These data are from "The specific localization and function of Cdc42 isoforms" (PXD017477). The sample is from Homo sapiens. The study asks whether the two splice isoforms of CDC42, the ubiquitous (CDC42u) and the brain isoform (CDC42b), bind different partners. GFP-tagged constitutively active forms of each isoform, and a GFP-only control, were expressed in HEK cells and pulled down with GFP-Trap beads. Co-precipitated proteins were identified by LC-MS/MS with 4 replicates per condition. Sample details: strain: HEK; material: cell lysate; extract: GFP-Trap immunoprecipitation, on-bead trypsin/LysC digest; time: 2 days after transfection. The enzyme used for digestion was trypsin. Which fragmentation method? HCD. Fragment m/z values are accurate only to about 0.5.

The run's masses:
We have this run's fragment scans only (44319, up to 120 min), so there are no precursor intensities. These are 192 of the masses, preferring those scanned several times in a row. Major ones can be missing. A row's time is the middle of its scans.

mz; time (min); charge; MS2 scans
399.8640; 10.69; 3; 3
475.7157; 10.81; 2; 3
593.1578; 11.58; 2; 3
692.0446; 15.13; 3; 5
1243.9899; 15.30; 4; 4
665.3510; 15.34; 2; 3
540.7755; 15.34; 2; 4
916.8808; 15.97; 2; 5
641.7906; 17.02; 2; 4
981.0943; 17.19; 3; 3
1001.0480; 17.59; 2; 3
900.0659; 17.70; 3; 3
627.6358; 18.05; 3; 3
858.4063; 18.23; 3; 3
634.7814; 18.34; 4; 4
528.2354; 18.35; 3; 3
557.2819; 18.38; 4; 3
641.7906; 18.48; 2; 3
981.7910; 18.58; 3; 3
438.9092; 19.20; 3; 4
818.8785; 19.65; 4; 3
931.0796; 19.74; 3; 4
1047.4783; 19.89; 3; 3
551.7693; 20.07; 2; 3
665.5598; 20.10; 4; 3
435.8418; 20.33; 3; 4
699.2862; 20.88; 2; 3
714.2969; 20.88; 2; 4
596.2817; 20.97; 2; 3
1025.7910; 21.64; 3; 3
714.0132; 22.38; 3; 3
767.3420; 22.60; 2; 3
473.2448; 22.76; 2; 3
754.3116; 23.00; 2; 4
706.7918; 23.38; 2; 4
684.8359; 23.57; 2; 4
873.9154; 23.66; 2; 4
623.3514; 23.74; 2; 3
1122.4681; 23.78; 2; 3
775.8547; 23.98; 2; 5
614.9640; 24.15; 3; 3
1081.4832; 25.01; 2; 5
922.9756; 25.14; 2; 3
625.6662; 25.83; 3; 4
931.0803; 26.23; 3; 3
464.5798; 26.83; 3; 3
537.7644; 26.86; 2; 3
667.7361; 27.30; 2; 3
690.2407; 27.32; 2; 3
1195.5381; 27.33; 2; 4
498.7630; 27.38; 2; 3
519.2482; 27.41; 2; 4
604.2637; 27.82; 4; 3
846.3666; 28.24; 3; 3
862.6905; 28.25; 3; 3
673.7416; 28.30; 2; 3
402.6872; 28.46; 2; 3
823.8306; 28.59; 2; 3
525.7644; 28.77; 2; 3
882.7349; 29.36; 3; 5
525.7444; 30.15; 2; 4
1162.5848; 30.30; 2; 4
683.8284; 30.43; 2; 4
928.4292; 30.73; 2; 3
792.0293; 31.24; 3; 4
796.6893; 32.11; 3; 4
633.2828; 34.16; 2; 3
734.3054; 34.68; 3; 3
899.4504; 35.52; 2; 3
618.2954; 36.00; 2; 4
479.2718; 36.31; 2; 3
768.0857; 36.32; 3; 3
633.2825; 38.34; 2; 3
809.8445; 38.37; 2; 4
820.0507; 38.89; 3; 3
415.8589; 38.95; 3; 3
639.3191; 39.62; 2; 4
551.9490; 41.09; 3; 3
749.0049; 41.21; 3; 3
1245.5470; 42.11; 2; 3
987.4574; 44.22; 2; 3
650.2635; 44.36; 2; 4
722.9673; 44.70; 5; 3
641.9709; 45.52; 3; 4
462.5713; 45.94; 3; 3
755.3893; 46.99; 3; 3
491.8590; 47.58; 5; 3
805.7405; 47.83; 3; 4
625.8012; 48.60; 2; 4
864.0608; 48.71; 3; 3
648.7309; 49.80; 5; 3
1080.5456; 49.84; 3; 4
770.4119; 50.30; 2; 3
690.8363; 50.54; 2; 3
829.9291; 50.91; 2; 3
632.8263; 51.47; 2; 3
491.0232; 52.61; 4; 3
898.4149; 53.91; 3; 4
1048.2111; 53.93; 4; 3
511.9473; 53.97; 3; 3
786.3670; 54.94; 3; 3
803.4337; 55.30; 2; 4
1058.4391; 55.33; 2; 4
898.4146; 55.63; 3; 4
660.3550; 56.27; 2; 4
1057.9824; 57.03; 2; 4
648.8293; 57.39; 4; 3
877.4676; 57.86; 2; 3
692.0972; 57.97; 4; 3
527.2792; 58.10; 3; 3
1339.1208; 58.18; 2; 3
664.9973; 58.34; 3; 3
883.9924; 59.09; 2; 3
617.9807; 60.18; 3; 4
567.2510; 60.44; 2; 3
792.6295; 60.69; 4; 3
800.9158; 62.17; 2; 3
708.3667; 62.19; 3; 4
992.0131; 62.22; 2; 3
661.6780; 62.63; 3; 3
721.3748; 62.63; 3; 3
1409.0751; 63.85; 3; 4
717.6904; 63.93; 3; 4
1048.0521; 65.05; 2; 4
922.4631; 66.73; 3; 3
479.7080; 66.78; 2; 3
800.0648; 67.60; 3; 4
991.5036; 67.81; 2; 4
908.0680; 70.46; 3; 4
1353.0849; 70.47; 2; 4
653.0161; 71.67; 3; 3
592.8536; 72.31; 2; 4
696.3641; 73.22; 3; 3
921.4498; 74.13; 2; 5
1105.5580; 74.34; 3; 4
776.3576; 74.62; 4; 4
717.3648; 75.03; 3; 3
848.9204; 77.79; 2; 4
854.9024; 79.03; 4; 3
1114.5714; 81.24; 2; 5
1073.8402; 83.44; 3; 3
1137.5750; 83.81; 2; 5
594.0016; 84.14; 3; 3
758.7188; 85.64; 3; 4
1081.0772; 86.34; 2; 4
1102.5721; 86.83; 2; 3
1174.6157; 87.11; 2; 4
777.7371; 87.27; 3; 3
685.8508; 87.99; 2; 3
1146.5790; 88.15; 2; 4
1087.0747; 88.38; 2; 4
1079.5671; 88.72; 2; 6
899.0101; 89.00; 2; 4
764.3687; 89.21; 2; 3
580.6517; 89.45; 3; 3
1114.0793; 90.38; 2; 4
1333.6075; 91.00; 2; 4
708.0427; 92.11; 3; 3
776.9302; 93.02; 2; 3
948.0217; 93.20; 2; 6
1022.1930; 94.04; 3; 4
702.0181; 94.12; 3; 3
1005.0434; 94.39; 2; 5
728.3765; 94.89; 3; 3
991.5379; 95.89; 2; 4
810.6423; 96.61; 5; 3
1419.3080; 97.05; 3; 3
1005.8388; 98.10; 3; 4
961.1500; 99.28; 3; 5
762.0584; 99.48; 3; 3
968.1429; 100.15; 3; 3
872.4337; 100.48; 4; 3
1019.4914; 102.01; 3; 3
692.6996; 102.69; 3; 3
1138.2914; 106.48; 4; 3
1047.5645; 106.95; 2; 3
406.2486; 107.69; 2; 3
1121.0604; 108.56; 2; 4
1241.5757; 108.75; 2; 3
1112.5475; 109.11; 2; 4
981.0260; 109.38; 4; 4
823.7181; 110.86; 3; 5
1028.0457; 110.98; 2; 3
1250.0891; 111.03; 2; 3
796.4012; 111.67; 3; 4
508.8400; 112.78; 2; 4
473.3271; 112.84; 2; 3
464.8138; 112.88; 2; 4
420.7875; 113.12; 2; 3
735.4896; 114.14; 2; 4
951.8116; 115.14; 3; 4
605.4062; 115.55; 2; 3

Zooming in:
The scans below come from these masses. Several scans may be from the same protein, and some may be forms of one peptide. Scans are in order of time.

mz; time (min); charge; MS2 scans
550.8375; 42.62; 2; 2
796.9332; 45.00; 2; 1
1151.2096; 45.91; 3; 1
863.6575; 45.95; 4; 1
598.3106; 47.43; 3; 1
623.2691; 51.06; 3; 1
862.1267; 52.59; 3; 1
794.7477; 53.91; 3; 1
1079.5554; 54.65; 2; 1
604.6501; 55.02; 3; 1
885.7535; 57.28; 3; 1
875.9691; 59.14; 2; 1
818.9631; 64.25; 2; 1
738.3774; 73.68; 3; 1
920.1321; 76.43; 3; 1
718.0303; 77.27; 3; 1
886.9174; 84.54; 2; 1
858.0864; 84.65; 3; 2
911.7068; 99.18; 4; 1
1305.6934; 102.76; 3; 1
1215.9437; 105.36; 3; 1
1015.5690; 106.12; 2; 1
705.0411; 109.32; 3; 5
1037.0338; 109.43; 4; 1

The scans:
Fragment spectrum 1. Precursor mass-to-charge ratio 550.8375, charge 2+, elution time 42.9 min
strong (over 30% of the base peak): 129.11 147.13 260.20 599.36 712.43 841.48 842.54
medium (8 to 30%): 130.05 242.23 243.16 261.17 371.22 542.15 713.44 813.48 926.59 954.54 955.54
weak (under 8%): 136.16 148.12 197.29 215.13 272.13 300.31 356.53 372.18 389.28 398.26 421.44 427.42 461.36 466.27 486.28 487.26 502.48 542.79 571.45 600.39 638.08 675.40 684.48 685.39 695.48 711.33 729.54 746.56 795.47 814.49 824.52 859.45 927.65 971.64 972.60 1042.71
Fragment assignments: y_1 +K (147.13), y_2 +L (260.20), y_6 (729.54), y_8 +DK (972.60), b_6 (713.44), b_7 +Q (841.48), b_8 +L (954.54), y_1-H2O (129.11), y_2-H2O (242.23), y_2-NH3 (243.16), y_3-NH3 (371.22), y_6-NH3 (712.43), b_6-H2O (695.48), b_7-NH3 (824.52), a_7 (813.48), a_8 (926.59), parent-H2O 2+ (542.15), b_7 isotope (842.54)
Match: KDKEVIQLK
Estimated confidence: 99%
Alternatives: none
Source protein: Chromosome-associated kinesin KIF4A (KIF4A, O95239) (or a close relative)

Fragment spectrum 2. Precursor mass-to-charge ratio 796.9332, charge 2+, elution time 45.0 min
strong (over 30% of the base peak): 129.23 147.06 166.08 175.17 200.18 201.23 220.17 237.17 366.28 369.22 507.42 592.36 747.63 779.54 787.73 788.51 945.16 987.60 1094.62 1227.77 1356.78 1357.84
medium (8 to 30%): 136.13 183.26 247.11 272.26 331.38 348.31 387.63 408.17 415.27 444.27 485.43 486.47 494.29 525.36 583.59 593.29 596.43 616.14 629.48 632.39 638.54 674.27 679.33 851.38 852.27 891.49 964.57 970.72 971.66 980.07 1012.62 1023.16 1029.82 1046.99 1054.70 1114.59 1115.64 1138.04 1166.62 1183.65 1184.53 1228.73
Fragment assignments: y_1 +R (175.17), y_2 +P (272.26), y_3 +P (369.22), y_4 +R (525.36), y_8 (987.60), y_8 2+ (494.29), y_10 +PV (1183.65), y_10 2+ (592.36), b_2 +FV (247.11), y_10-NH3 (1166.62), b_4 or y_4-H2O (507.42), parent-H2O 2+ (787.73), imm(Y) (136.13)
Match: FVYPVPYTTRPPR
Estimated confidence: 99%
Alternatives: none
Source protein: 55 kDa erythrocyte membrane protein (MPP1, Q00013)

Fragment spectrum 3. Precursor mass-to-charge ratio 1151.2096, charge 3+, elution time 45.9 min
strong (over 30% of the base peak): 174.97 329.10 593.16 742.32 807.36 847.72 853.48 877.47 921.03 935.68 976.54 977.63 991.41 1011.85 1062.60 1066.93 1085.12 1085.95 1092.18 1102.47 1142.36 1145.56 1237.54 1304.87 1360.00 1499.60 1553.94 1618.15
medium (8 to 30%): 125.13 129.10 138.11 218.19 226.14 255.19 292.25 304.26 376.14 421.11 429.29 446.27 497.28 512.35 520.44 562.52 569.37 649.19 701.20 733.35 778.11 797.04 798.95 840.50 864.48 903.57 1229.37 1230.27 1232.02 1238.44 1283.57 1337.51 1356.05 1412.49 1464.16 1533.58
Fragment assignments: y_2 +AK (218.19), y_4 +VE (446.27), y_7 +STV (733.35), y_9 +GS (877.47), y_10 +N (991.41), y_12 +YE (1283.57), y_21 2+ (1142.36), b_8 (903.57), b_11 2+ +HEQ (649.19), b_13 2+ +AD (742.32), b_14 2+ +E (807.36), b_15 2+ +D (864.48), b_17 2+ +LL (977.63), b_19 2+ +SQ (1085.12), b_20 3+ +Y (778.11), b_24 2+ (1360.00), b_29 2+ (1618.15), y_1-H2O (129.10), y_4-NH3 (429.29), b_2-H2O (226.14), parent-H2O 3+ (1145.56)
Match: KDFAPSEKHEQADEDLLSQYENGSSTVVEAK
Estimated confidence: 99%
Alternatives: none
Source protein: DNA topoisomerase 2-binding protein 1 (TOPBP1, Q92547)

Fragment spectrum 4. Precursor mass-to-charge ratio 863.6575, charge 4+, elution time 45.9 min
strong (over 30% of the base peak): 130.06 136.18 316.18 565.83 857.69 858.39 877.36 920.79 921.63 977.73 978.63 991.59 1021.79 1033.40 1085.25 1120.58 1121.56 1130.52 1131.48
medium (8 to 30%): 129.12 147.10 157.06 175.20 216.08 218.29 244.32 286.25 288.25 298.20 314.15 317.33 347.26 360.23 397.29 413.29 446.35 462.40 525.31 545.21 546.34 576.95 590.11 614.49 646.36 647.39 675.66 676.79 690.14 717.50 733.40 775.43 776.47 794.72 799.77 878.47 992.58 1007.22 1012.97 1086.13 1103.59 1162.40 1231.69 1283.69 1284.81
The same neutral mass as scan 3, at another charge and at about the same time. The peaks in common include scan 3's b_17 2+, b_19 2+, y_2, y_4, y_7, y_9, y_10 and y_12.
Fragment assignments: y_1 +K (147.10), y_2 +A (218.29), y_3 +E (347.26), y_4 +V (446.35), y_5 +V (545.21), y_7 +ST (733.40), y_9 +GS (877.36), y_10 +N (991.59), y_11 +E (1120.58), y_12 +Y (1283.69), b_2 +KD (244.32), b_4 +FA (462.40), b_7 +PSE (775.43), b_16 3+ (614.49), b_17 2+ +L (977.73), b_19 2+ +SQ (1085.25), y_1-H2O (129.12), y_11-NH3 (1103.59), a_2 (216.08), y_6 or b_6 (646.36), y_17 2+ or b_16 2+ (920.79), imm(Y) (136.18), y_10 isotope (992.58)
Match: KDFAPSEKHEQADEDLLSQYENGSSTVVEAK
Estimated confidence: 98%
Alternatives: none
Source protein: DNA topoisomerase 2-binding protein 1 (TOPBP1, Q92547)

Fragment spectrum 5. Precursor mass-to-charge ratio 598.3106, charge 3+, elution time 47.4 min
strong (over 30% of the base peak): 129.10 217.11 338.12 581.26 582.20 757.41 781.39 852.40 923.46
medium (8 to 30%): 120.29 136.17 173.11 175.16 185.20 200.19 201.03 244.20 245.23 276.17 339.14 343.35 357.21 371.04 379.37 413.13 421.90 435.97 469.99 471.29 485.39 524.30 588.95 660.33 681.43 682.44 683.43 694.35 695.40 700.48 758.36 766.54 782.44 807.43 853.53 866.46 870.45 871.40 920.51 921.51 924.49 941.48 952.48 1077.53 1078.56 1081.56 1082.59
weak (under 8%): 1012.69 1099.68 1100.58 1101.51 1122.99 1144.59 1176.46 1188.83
Fragment assignments: y_1 +R (175.16), y_2 +Y (338.12), y_4 +AD (524.30), y_5 +G (581.26), y_6 +L (694.35), y_7 +S (781.39), y_8 +A (852.40), y_9 +A (923.46), b_2 2+ +KQ (129.10), b_6 (700.48), b_7 +G (757.41), b_7 2+ (379.37), b_8 +I (870.45), b_8 2+ (435.97), b_9 +A (941.48), b_9 2+ (471.29), b_10 +A (1012.69), b_11 +S (1099.68), b_6-H2O (682.44), b_11-H2O (1081.56), imm(Y) (136.17), y_5 isotope (582.20), b_7 isotope (758.36), y_7 isotope (782.44), y_8 isotope (853.53), b_8 isotope (871.40), y_9 isotope (924.49), b_11-H2O isotope (1082.59), b_11 isotope (1100.58)
Match: KQSELNGIAASLGADYR
Estimated confidence: 99%
Alternatives: none
Source protein: DNA topoisomerase 2-binding protein 1 (TOPBP1, Q92547)

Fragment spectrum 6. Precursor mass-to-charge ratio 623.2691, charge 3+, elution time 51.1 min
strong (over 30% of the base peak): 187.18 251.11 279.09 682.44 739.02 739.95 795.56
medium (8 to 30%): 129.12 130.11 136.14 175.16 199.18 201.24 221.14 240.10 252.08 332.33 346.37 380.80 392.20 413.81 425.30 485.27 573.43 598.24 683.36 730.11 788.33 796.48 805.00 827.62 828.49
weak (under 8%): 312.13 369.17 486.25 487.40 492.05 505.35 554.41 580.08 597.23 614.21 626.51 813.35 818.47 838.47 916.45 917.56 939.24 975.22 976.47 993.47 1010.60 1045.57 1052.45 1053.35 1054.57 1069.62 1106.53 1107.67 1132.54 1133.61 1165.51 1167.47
Fragment assignments: y_1 +R (175.16), y_3 +SY (425.30), y_5 +GD (597.23), y_9 2+ (573.43), y_11 2+ +CD (682.44), y_12 2+ +L (739.02), y_13 2+ +L (795.56), b_2 +DY (279.09), b_3 +L (392.20), b_4 +L (505.35), y_12-H2O 2+ (730.11), b_14-H2O 2+ (838.47), a_2 (251.11), imm(Y) (136.14)
Match: DYLLCDYNRDGDSYR
Estimated confidence: 90%
Alternatives: none
Source protein: F-actin-capping protein subunit beta (CAPZB, P47756)

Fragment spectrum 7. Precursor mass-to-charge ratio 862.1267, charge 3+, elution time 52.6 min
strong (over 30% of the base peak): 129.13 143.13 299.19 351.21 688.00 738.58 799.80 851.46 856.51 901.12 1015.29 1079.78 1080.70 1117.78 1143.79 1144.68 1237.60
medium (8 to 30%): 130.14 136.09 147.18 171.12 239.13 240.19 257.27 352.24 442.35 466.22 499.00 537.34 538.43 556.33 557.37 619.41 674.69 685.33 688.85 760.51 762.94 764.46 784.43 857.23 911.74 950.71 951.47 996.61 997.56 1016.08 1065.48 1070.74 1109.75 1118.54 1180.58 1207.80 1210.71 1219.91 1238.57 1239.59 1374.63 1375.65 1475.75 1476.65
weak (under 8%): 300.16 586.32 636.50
Fragment assignments: y_1 +K (147.18), y_3 +GF (351.21), y_4 +D (466.22), y_5 +A (537.34), y_6 +V (636.50), y_7 +K (764.46), y_10 +SVD (1065.48), y_11 +D (1180.58), y_12 +G (1237.60), y_13 +H (1374.63), y_13 2+ (688.00), y_14 +T (1475.75), y_14 2+ (738.58), y_16 2+ +LL (851.46), y_17 2+ +V (901.12), y_18 2+ +V (950.71), y_19 2+ +E (1015.29), y_20 2+ +E (1079.78), y_21 2+ +K (1143.79), y_21 3+ (762.94), y_22 2+ +Q (1207.80), b_2 +GL (171.12), b_3 +Q (299.19), b_5 +KE (556.33), b_6 +E (685.33), b_7 +V (784.43), b_8 2+ +V (442.35), b_9 +L (996.61), b_9 2+ (499.00), b_10 +L (1109.75), b_11 +T (1210.71), b_12 2+ +H (674.69), b_14 2+ +GD (760.51), b_21 2+ (1117.78), b_23 2+ +GF (1219.91), y_1-H2O (129.13), y_20-H2O 2+ (1070.74), a_2 (143.13), y_12 2+ or y_6-NH3 (619.41), parent-H2O 3+ (856.51), y_3 isotope (352.24), y_5 isotope (538.43), b_9 isotope (997.56), y_12 isotope (1238.57), y_13 isotope (1375.65), y_14 isotope (1476.65)
Match: GLQKEEVVLLTHGDSVDKVADGFK
Estimated confidence: 99%
Alternatives: none
Source protein: GMP synthase [glutamine-hydrolyzing] (GMPS, P49915)

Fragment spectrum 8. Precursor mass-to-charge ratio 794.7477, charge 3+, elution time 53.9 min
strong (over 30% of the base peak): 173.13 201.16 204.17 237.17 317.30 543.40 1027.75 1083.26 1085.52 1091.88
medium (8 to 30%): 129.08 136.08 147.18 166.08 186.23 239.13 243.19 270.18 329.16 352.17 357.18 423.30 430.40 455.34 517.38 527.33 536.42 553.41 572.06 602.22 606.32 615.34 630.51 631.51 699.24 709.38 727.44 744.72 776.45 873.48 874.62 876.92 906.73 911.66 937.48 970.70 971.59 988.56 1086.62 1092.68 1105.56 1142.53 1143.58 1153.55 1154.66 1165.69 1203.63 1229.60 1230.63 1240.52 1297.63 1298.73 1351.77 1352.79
Fragment assignments: y_1 +K (147.18), y_2 +G (204.17), y_3 +L (317.30), y_4 +I (430.40), y_5 +S (517.38), y_6 +L (630.51), y_8 +NE (873.48), y_9 +D (988.56), y_10 +P (1085.52), y_11 +G (1142.53), y_11 2+ (572.06), y_12 +S (1229.60), y_12 2+ (615.34), y_17 2+ (906.73), y_18 2+ +Q (970.70), y_19 2+ +N (1027.75), y_20 2+ +Q (1091.88), b_2 +SL (201.16), b_3 +Q (329.16), b_6 +NQR (727.44), b_8 +PL (937.48), b_10 +SE (1153.55), b_11 +S (1240.52), b_12 +G (1297.63), b_16 2+ (876.92), y_1-H2O (129.08), y_2-H2O (186.23), b_6-H2O (709.38), a_2 (173.13), y_10 2+ or a_5 (543.40), y_6 isotope (631.51), y_8 isotope (874.62), y_10 isotope (1086.62), y_11 isotope (1143.58), b_10 isotope (1154.66), y_12 isotope (1230.63), b_12 isotope (1298.73)
Match: SLQNQRPLSESGPDNELSILGK
Estimated confidence: 99%
Alternatives: none
Source protein: E3 ubiquitin-protein ligase RNF135 (RNF135, Q8IUD6)

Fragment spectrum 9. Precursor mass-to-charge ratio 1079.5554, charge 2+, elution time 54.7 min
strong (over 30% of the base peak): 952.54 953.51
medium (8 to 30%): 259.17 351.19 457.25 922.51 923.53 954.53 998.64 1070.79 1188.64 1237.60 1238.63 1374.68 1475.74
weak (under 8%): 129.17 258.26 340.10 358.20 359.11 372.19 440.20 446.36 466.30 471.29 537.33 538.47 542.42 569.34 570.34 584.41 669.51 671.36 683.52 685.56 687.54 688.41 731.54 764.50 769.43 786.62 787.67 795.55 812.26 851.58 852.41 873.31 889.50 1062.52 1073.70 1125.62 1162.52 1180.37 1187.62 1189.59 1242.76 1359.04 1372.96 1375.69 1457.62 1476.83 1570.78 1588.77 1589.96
Relative to scan 7, this peptide measures about 426.26 Da lighter. The peaks in common include scan 7's y_3, y_4, y_5, y_7, y_12, y_13, y_14 and y_16 2+. Moved by the same mass: that scan's b_6 to 259.17 (b_2 here), b_7 to 358.20 (b_3 here), b_9 to 570.34 (b_5 here), b_10 to 683.52 (b_6 here).
Fragment assignments: y_3 +GFK (351.19), y_4 +D (466.30), y_5 +A (537.33), y_7 +KV (764.50), y_12 (1237.60), y_13 +H (1374.68), y_14 +T (1475.74), y_15 +L (1588.77), y_16 2+ +L (851.58), b_2 +EE (259.17), b_3 +V (358.20), b_4 +V (457.25), b_5 +L (570.34), b_6 +L (683.52), y_1-H2O (129.17), y_15-H2O (1570.78), b_3-H2O (340.10), b_4-NH3 (440.20), a_5 (542.42), parent-H2O 2+ (1070.79), y_12 isotope (1238.63), y_13 isotope (1375.69), y_14 isotope (1476.83), y_15 isotope (1589.96)
Match: EEVVLLTHGDSVDKVADGFK
Estimated confidence: 99%
Alternatives: none
Source protein: GMP synthase [glutamine-hydrolyzing] (GMPS, P49915)

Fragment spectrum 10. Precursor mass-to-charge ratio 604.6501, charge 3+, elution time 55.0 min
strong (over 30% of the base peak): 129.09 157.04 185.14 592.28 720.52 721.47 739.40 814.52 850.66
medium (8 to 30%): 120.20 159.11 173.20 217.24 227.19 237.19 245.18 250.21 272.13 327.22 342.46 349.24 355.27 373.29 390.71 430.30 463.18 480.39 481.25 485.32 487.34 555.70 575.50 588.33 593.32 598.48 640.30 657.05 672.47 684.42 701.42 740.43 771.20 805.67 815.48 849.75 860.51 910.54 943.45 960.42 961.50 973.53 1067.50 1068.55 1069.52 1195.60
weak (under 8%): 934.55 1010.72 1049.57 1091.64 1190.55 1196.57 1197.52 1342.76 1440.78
Fragment assignments: y_2 +CK (250.21), y_3 +V (349.24), y_6 +GGE (592.28), y_7 +F (739.40), y_11 (1067.50), y_12 +K (1195.60), y_12 2+ (598.48), y_13 +F (1342.76), y_14 2+ +P (720.52), y_15 2+ +T (771.20), y_16 2+ +S (814.52), y_17 2+ +A (849.75), b_2 +LA (185.14), b_3 +S (272.13), b_9 2+ (430.30), b_10 +T (960.42), y_1-H2O (129.09), y_11-H2O (1049.57), b_4-H2O (355.27), b_10-NH3 (943.45), a_2 (157.04), b_4 or b_7 2+ (373.29), imm(F) (120.20), y_6 isotope (593.32), y_7 isotope (740.43), b_10 isotope (961.50), y_11 isotope (1068.55), y_12 isotope (1196.57)
Match: LASTPFKGGTLFGGEVCK
Estimated confidence: 90%
Alternatives: none
Source protein: Lamina-associated polypeptide 2, isoform alpha (TMPO, P42166)

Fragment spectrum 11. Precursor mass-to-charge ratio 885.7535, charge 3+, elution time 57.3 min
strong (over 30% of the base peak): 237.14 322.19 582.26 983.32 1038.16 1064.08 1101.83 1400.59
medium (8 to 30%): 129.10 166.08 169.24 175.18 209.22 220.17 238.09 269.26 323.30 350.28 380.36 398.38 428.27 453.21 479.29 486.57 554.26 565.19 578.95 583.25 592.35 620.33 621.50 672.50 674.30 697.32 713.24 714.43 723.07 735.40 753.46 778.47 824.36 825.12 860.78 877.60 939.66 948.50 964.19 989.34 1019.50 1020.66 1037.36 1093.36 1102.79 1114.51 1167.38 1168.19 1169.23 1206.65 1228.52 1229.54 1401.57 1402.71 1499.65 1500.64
Fragment assignments: y_1 +R (175.18), y_5 (620.33), y_6 +D (735.40), y_9 +YLC (1114.51), y_10 +N (1228.52), y_11 2+ +D (672.50), y_12 +G (1400.59), y_13 +V (1499.65), y_17 2+ (939.66), y_18 2+ +V (989.34), y_19 2+ +P (1037.36), y_20 2+ +E (1101.83), y_21 2+ +M (1167.38), b_3 +LAH (322.19), b_4 +M (453.21), b_5 +E (582.26), b_7 +PV (778.47), b_8 +V (877.60), b_9 +A (948.50), b_10 +A (1019.50), b_11 2+ +H (578.95), b_14 2+ +VGD (714.43), a_5 (554.26), b_5 isotope (583.25), y_10 isotope (1229.54), y_12 isotope (1401.57), y_13 isotope (1500.64)
Match: LAHMEPVVAAHVGDNYLCDYQGPR
Estimated confidence: 90%
Alternatives: none
Source protein: Haloacid dehalogenase-like hydrolase domain-containing protein 3 (HDHD3, Q9BSH5)

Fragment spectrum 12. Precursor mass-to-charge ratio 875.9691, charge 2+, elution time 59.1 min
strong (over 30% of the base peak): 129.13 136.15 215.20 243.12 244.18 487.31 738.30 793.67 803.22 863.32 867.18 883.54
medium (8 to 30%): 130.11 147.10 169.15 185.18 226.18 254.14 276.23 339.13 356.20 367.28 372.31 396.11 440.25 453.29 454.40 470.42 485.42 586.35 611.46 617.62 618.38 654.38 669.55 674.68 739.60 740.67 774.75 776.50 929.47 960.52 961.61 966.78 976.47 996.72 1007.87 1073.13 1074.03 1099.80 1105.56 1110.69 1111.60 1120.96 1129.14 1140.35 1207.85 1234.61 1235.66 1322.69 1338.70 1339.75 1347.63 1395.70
Fragment assignments: y_1 +K (147.10), y_2 +E (276.23), y_9 (1140.35), b_5 (611.46), b_7 +HD (863.32), b_8 +L (976.47), b_9 +E (1105.56), b_10 +E (1234.61), b_11 +I (1347.63), b_12 2+ +Q (738.30), b_13 2+ +E (803.22), y_1-H2O (129.13), b_3-H2O (367.28), a_4 (470.42), parent-H2O 2+ (867.18), b_10 isotope (1235.66)
Match: IRDILHDLEEIQEK
Estimated confidence: 98%
Alternatives: none
Source protein: E3 ubiquitin-protein ligase RNF135 (RNF135, Q8IUD6)

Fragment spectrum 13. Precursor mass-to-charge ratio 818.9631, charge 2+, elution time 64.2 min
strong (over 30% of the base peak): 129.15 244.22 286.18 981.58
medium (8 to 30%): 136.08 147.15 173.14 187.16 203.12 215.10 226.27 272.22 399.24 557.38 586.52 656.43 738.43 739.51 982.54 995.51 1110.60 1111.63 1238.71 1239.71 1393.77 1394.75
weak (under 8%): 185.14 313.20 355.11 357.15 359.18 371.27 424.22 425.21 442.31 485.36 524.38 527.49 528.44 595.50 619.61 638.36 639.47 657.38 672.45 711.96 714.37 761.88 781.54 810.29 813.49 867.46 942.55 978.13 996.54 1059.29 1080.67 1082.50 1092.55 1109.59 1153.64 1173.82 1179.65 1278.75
Fragment assignments: y_1 +K (147.15), y_2 +P (244.22), y_3 +D (359.18), y_5 +VV (557.38), y_6 +D (672.45), y_9 +PLV (981.58), y_10 +E (1110.60), y_11 +K (1238.71), y_13 2+ +AI (711.96), b_2 +DV (215.10), b_3 +A (286.18), b_4 +I (399.24), b_6 +KE (656.43), b_10 (1080.67), b_11 +V (1179.65), b_12 +V (1278.75), b_13 +D (1393.77), y_1-H2O (129.15), y_2-H2O (226.27), y_8-NH3 (867.46), y_10-H2O (1092.55), b_6-H2O (638.36), a_2 (187.16), a_4 (371.27), b_6 isotope (657.38), y_9 isotope (982.54), y_10 isotope (1111.63), y_11 isotope (1239.71)
Match: DVAIKEPLVDVVDPK
Estimated confidence: 99%
Alternatives: none
Source protein: Protein arginine N-methyltransferase 1 (PRMT1, Q99873)

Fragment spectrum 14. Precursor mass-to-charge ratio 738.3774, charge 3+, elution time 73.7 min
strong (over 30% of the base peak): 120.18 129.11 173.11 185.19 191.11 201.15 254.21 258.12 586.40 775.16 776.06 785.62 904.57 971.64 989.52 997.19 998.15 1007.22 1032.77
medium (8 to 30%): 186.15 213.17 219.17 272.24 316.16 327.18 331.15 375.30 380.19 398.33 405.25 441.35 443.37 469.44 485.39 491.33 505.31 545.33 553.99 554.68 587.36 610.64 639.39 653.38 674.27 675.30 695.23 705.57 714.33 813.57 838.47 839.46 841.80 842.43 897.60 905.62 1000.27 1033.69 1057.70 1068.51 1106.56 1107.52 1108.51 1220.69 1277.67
Fragment assignments: y_3 +LDK (375.30), y_11 (1277.67), y_11 2+ (639.39), y_13 2+ +YE (785.62), y_14 2+ +L (842.43), y_16 2+ +MQ (971.64), y_17 2+ +A (1007.22), y_18 2+ +T (1057.70), b_2 +VT (201.15), b_3 +A (272.24), y_1-H2O (129.11), b_3-H2O (254.21), a_2 (173.11), y_6 or y_18 3+ (705.57)
Match: VTAMQLYECQLIDKTTLDK
Estimated confidence: 90%
Alternatives: none
Source protein: Desmoplakin (DSP, P15924)

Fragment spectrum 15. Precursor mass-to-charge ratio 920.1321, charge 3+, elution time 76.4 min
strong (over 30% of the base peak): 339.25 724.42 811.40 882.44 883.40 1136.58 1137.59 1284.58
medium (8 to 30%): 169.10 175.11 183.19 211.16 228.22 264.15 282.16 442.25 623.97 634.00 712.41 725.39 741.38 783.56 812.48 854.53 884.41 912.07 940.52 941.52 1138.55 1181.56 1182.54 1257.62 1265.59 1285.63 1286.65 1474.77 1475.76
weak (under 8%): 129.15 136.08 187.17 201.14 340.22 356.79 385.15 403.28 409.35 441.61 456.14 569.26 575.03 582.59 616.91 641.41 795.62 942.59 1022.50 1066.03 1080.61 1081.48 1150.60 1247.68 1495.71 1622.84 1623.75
Fragment assignments: y_1 +R (175.11), y_3 +FS (409.35), y_6 +PFA (724.42), y_8 +TD (940.52), y_10 +PV (1136.58), y_10 2+ (569.26), y_13 +PLQ (1474.77), b_2 +RA (228.22), b_4 +NN (456.14), b_6 +NA (641.41), b_7 +A (712.41), b_7 2+ (356.79), b_8 +V (811.40), b_9 +A (882.44), b_11 +PT (1080.61), b_12 +T (1181.56), b_13 +C (1284.58), b_16 +PLQ (1622.84), y_9-NH3 (1022.50), y_11-NH3 (1247.68), b_2-NH3 (211.16), b_13-H2O 2+ (634.00), a_1 (129.15), a_9 (854.53), y_6 isotope (725.39), b_8 isotope (812.48), b_9 isotope (883.40), y_10 isotope (1137.59), b_13 isotope (1285.63), y_13 isotope (1475.76)
Match: RANNNAAVAPTTCPLQPVTDPFAFSR
Estimated confidence: 90%
Alternatives: none
Source protein: Protein transport protein Sec16A (SEC16A, O15027)

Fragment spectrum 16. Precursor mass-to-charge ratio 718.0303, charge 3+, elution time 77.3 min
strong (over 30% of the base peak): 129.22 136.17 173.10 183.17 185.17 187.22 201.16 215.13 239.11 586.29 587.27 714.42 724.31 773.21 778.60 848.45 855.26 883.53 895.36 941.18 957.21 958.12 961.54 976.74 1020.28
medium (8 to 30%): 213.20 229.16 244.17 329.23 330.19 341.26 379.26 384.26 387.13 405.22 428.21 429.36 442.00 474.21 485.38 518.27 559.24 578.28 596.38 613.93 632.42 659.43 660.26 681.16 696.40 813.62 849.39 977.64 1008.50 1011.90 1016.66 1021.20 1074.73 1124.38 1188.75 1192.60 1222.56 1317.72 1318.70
Fragment assignments: y_5 (632.42), y_7 +SE (848.45), y_8 +I (961.54), y_9 +L (1074.73), y_10 +N (1188.75), y_11 +E (1317.72), y_11 2+ (659.43), y_13 2+ +EV (773.21), y_14 2+ +Y (855.26), y_15 2+ +G (883.53), y_16 2+ +D (941.18), y_17 2+ +A (976.74), y_18 2+ +S (1020.28), b_2 +IS (201.16), b_4 +AD (387.13), b_11 2+ (596.38), b_13 2+ +IS (696.40), b_2-H2O (183.17), a_2 (173.10), a_3 (244.17), imm(Y) (136.17), y_7 isotope (849.39), y_11 isotope (1318.70)
Match: ISADGYEVENLISEDLTKR
Estimated confidence: 99%
Alternatives: none
Source protein: RING finger protein 37 (UBOX5, O94941)

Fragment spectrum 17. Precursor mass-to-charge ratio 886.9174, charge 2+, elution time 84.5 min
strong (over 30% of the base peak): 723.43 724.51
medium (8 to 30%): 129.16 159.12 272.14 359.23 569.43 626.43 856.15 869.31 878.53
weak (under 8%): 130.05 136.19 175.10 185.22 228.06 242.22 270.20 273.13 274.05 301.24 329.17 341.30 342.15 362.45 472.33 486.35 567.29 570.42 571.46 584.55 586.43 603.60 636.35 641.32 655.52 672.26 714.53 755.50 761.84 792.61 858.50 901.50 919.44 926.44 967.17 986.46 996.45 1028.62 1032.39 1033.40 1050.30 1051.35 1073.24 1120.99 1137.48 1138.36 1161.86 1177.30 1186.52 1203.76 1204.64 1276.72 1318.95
Fragment assignments: y_1 +R (175.10), y_2 +P (272.14), y_3 +S (359.23), y_5 +PL (569.43), y_6 +G (626.43), y_7 +P (723.43), y_10 +GLC (996.45), b_10 (1050.30), y_3-H2O (341.30), y_3-NH3 (342.15), b_10-H2O (1032.39), b_12-H2O (1186.52), a_9 (919.44), imm(W) (159.12), y_5 isotope (570.42), y_7 isotope (724.51), b_10-H2O isotope (1033.40), b_10 isotope (1051.35)
Match: ICS[-18.0106]WM[+15.9949]GTGLCPGPLSPR
Estimated confidence: 30%
Alternatives: ICSWM[+15.9949]GT[-18.0106]GLCPGPLSPR [10%]
Positional isomers that this scan does not fully resolve.
Source protein: ATPase family AAA domain-containing protein 3B (ATAD3B, Q5T9A4), if the peptide is right

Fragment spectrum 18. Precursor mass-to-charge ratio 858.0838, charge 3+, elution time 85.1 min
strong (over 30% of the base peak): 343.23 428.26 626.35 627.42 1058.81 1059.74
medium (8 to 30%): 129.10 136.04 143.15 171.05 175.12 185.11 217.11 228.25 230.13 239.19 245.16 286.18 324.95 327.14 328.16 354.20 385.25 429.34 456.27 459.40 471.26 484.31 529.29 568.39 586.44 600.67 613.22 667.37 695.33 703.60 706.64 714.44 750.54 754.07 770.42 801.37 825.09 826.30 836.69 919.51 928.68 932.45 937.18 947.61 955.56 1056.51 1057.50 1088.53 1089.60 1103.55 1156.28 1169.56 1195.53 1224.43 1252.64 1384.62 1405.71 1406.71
Fragment assignments: y_1 +R (175.12), y_3 +FH (459.40), y_3 2+ (230.13), y_7 (919.51), y_8 +H (1056.51), y_9 +I (1169.56), y_11 +SQ (1384.62), y_14 2+ +DAT (836.69), y_18 2+ (1058.81), b_2 +GL (171.05), b_3 +D (286.18), b_4 +G (343.23), b_5 +I (456.27), b_8 +PFT (801.37), a_2 (143.15), a_5 (428.26)
Match: GLDGIPFTVDATSQIHCIEDFHR with an M+1 precursor
Estimated confidence: 90%
Alternatives: none
Source protein: Thyroid receptor-interacting protein 6 (TRIP6, Q15654)

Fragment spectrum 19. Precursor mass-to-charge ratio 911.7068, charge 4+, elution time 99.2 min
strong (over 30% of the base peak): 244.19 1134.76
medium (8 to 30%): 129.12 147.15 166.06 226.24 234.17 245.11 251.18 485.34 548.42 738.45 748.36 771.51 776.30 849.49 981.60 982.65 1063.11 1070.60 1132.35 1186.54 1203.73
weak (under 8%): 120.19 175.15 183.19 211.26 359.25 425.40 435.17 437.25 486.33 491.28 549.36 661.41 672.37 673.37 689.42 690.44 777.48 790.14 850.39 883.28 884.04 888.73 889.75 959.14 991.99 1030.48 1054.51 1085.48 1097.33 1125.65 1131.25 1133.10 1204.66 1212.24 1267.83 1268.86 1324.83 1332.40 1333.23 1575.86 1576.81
Fragment assignments: y_1 +K (147.15), y_2 +P (244.19), y_3 +D (359.25), y_6 +DVV (672.37), y_7 +V (771.51), y_9 +PL (981.60), y_9 2+ (491.28), y_16 2+ (883.28), y_29 3+ (1132.35), b_2 +IH (251.18), b_3 +W (437.25), b_12 (1576.81), b_14 2+ +SC (884.04), b_20 2+ (1203.73), b_21 2+ +K (1267.83), b_22 2+ +E (1332.40), b_27 3+ (1063.11), y_1-H2O (129.12), y_2-H2O (226.24), b_2-NH3 (234.17), b_6-NH3 (849.49), imm(F) (120.19), y_9 isotope (982.65)
Match: IHWWENVYGFD[-18.0106]M[+15.9949]SCIKDVAIKEPLVDVVDPK
Estimated confidence: 10%
Alternatives: IHWWE[-18.0106]NVYGFDM[+15.9949]SCIKDVAIKEPLVDVVDPK [10%]; IHWWENVYGFDM[+15.9949]S[-18.0106]CIKDVAIKEPLVDVVDPK [5%]; IHWWENVYGFDM[+15.9949]SCIKDVAIKE[-18.0106]PLVDVVDPK [5%]
Positional isomers that this scan does not fully resolve.
Source protein: Protein arginine N-methyltransferase 1 (PRMT1, Q99873), if the peptide is right

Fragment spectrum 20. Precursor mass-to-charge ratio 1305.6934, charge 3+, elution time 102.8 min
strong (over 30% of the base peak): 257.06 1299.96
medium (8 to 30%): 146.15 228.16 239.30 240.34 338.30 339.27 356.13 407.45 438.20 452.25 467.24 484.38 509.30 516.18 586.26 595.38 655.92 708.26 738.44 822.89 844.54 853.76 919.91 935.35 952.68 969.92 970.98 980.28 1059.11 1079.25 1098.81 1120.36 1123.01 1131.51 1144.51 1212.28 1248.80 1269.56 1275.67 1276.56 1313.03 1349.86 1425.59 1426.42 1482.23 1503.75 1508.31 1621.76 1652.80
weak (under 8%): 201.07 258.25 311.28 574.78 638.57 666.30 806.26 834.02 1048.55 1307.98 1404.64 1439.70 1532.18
Fragment assignments: y_3 +MEK (407.45), y_11 (1275.67), y_11 2+ (638.57), y_12 +E (1404.64), y_13 +V (1503.75), y_18 2+ (980.28), y_22 2+ (1144.51), y_25 2+ +Q(deam)AH (1313.03), y_27 2+ +LL (1425.59), y_28 2+ +L (1482.23), y_29 2+ +V (1532.18), y_31 2+ +LQ (1652.80), b_2 +QQ (257.06), b_3 +V (356.13), b_4 +Q (484.38), b_8 (952.68), b_2-H2O (239.30), b_3-H2O (338.30), b_3-NH3 (339.27), b_4-NH3 (467.24), b_5-NH3 (595.38), b_9-NH3 (1048.55), parent-H2O 3+ (1299.96), y_11 isotope (1276.56)
Match: QQVQQLQVLLLQ(deam)AHGGTLPGSITVEPSENLQSLMEK
Estimated confidence: 40%
Alternatives: QQVQQLQVLLLQAHGGTLPGSITVEPSENLQSLMEK with an M+1 precursor [30%]
The extra dalton could be deamidation or an isotope peak.
Source protein: Chromosome-associated kinesin KIF4A (KIF4A, O95239), if the peptide is right

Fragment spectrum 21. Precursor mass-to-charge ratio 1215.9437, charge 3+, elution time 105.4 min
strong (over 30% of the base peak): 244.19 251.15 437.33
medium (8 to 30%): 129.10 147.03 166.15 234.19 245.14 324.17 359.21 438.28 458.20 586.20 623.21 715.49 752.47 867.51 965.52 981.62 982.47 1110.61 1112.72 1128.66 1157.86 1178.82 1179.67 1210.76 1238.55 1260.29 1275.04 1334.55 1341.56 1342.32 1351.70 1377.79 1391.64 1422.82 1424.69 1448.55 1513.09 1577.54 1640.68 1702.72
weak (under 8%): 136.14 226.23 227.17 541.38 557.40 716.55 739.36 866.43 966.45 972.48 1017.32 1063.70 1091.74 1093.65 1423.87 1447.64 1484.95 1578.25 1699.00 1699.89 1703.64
Relative to scan 13, the neutral mass is about 2008.90 Da heavier. Shared peaks include scan 13's y_1, y_2, y_3, y_5, y_9 and y_10.
Fragment assignments: y_1 +K (147.03), y_2 +P (244.19), y_3 +D (359.21), y_4 +V (458.20), y_5 +V (557.40), y_9 (981.62), y_10 +E (1110.61), y_12 +IK (1351.70), y_13 +A (1422.82), y_21 2+ (1157.86), y_24 2+ +YGF (1341.56), b_2 +IH (251.15), b_3 +W (437.33), b_4 +W (623.21), b_5 +E (752.47), b_6 +N (866.43), b_7 +V (965.52), b_8 +Y (1128.66), b_11 +GFD (1447.64), b_18 2+ (1112.72), y_1-H2O (129.10), y_2-H2O (226.23), y_8-NH3 (867.51), y_10-NH3 (1093.65), b_2-NH3 (234.19), imm(Y) (136.14), b_3 isotope (438.28), b_7 isotope (966.45), y_9 isotope (982.47), y_13 isotope (1423.87)
Match: IHWWENVYGFDMSCIKDVAIKEPLVDVVDPK
Estimated confidence: 90%
Alternatives: none
Source protein: Protein arginine N-methyltransferase 1 (PRMT1, Q99873)

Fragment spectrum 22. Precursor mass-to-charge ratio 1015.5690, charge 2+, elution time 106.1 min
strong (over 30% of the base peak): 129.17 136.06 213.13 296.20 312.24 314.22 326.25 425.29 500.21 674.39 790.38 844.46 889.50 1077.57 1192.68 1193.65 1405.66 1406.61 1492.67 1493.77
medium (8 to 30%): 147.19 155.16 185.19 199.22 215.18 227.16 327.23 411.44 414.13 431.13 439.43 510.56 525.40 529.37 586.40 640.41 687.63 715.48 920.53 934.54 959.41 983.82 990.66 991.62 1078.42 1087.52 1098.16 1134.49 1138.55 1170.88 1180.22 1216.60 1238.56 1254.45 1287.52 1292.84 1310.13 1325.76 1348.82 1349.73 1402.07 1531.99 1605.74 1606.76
Fragment assignments: y_5 (586.40), y_7 +CT (790.38), y_8 +V (889.50), y_9 +T (990.66), y_10 +S (1077.57), y_11 +D (1192.68), y_14 +GGV (1405.66), y_15 +S (1492.67), y_16 +L (1605.74), b_2 +VL (213.13), b_3 +V (312.24), b_4 +L (425.29), b_14-H2O (1325.76), a_2 (185.19), y_10 isotope (1078.42), y_11 isotope (1193.65), y_15 isotope (1493.77), y_16 isotope (1606.76)
Match: VLVLLSGGVDSTVCTALLNR
Estimated confidence: 90%
Alternatives: none
Source protein: GMP synthase [glutamine-hydrolyzing] (GMPS, P49915)

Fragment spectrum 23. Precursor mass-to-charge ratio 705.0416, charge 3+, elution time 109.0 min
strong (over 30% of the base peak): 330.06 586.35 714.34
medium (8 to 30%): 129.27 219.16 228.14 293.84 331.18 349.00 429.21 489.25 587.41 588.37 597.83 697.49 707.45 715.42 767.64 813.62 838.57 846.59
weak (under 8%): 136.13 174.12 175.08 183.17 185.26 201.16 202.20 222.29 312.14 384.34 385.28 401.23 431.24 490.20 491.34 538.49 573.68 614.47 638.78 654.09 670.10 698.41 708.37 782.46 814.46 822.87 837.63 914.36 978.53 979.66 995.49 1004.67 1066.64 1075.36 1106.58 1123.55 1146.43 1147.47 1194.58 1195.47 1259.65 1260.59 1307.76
Fragment assignments: none
Match: not identified

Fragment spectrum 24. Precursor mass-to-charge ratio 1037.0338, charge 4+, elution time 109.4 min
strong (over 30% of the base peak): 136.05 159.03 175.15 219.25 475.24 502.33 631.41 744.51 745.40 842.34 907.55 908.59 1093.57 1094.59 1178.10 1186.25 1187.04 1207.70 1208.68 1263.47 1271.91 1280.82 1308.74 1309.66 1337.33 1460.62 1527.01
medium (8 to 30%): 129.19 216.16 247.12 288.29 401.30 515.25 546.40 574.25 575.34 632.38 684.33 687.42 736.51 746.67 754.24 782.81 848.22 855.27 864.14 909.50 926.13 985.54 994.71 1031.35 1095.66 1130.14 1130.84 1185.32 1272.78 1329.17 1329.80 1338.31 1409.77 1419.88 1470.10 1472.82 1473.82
Fragment assignments: y_1 +R (175.15), y_2 +L (288.29), y_3 +L (401.30), y_4 +T (502.33), y_5 +E (631.41), y_6 +L (744.51), y_7 +Y (907.55), y_8 +W (1093.57), y_9 +N (1207.70), y_10 +T (1308.74), y_11 2+ +Y (736.51), b_2 +VF (247.12), b_4 +NN (475.24), b_5 +V (574.25), b_6 +L (687.42), b_18 2+ (1031.35), b_20 2+ +PT (1130.14), b_21 2+ +I (1187.04), b_23 2+ +TS (1280.82), b_24 2+ +L (1337.33), b_23-H2O 2+ (1271.91), b_25-H2O 2+ (1409.77), a_2 (219.25), imm(Y) (136.05), imm(W) (159.03), b_5 isotope (575.34), y_5 isotope (632.38), y_6 isotope (745.40), y_7 isotope (908.59), y_9 isotope (1208.68), y_10 isotope (1309.66)
Match: VFNNVLLQQTQHLDSHGEPTITSLYTNWYLETLLR with an M+1 precursor
Estimated confidence: 70%
Alternatives: VFNNVLLQQTQHLDSHGEPTITSLYTN(deam)WYLETLLR [5%]
Source protein: Nck-associated protein 1 (NCKAP1, Q9Y2A7), if the peptide is right

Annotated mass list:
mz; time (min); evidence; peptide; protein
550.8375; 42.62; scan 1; KDKEVIQLK; KIF4A (or a close relative)
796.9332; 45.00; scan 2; FVYPVPYTTRPPR; MPP1
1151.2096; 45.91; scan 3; KDFAPSEKHEQADEDLLSQYENGSSTVVEAK; TOPBP1
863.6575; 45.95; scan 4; KDFAPSEKHEQADEDLLSQYENGSSTVVEAK; TOPBP1
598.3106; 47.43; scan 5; KQSELNGIAASLGADYR; TOPBP1
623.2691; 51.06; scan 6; DYLLCDYNRDGDSYR; CAPZB
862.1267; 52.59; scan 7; GLQKEEVVLLTHGDSVDKVADGFK; GMPS
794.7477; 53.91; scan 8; SLQNQRPLSESGPDNELSILGK; RNF135
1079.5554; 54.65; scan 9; EEVVLLTHGDSVDKVADGFK; GMPS
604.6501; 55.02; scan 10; LASTPFKGGTLFGGEVCK; TMPO
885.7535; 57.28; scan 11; LAHMEPVVAAHVGDNYLCDYQGPR; HDHD3
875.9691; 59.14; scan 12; IRDILHDLEEIQEK; RNF135
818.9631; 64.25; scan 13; DVAIKEPLVDVVDPK; PRMT1
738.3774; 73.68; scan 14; VTAMQLYECQLIDKTTLDK; DSP
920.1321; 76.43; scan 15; RANNNAAVAPTTCPLQPVTDPFAFSR; SEC16A
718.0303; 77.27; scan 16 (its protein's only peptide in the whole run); ISADGYEVENLISEDLTKR; UBOX5 (rests on one peptide)
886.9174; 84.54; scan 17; ICS[-18.0106]WM[+15.9949]GTGLCPGPLSPR (only a guess); ATAD3B, if the peptide is right
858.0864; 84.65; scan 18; GLDGIPFTVDATSQIHCIEDFHR with an M+1 precursor; TRIP6
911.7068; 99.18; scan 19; IHWWENVYGFD[-18.0106]M[+15.9949]SCIKDVAIKEPLVDVVDPK (only a guess); PRMT1, if the peptide is right
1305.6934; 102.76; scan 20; QQVQQLQVLLLQ(deam)AHGGTLPGSITVEPSENLQSLMEK (only a guess); KIF4A, if the peptide is right
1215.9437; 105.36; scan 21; IHWWENVYGFDMSCIKDVAIKEPLVDVVDPK; PRMT1
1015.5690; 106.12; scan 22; VLVLLSGGVDSTVCTALLNR; GMPS
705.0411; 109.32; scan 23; no label; -
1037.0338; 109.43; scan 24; VFNNVLLQQTQHLDSHGEPTITSLYTNWYLETLLR with an M+1 precursor (uncertain); NCKAP1, if the peptide is right

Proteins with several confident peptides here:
- Scans 3, 4 and 5: 2 peptides of DNA topoisomerase 2-binding protein 1 (TOPBP1, Q92547). These scans cover residues 475-505 and 919-935 of its 1522 residues.
- Scans 7, 9 and 22: 3 peptides of GMP synthase [glutamine-hydrolyzing] (GMPS, P49915). These scans cover residues 142-165 and 239-258 of its 693 residues.
- Scans 8 and 12: 2 peptides of E3 ubiquitin-protein ligase RNF135 (RNF135, Q8IUD6). These scans cover residues 151-172 and 197-210 of its 432 residues.
- Scans 13 and 21: 2 peptides of Protein arginine N-methyltransferase 1 (PRMT1, Q99873). These scans cover residues 213-243 of its 371 residues. Scan 19 may belong here too.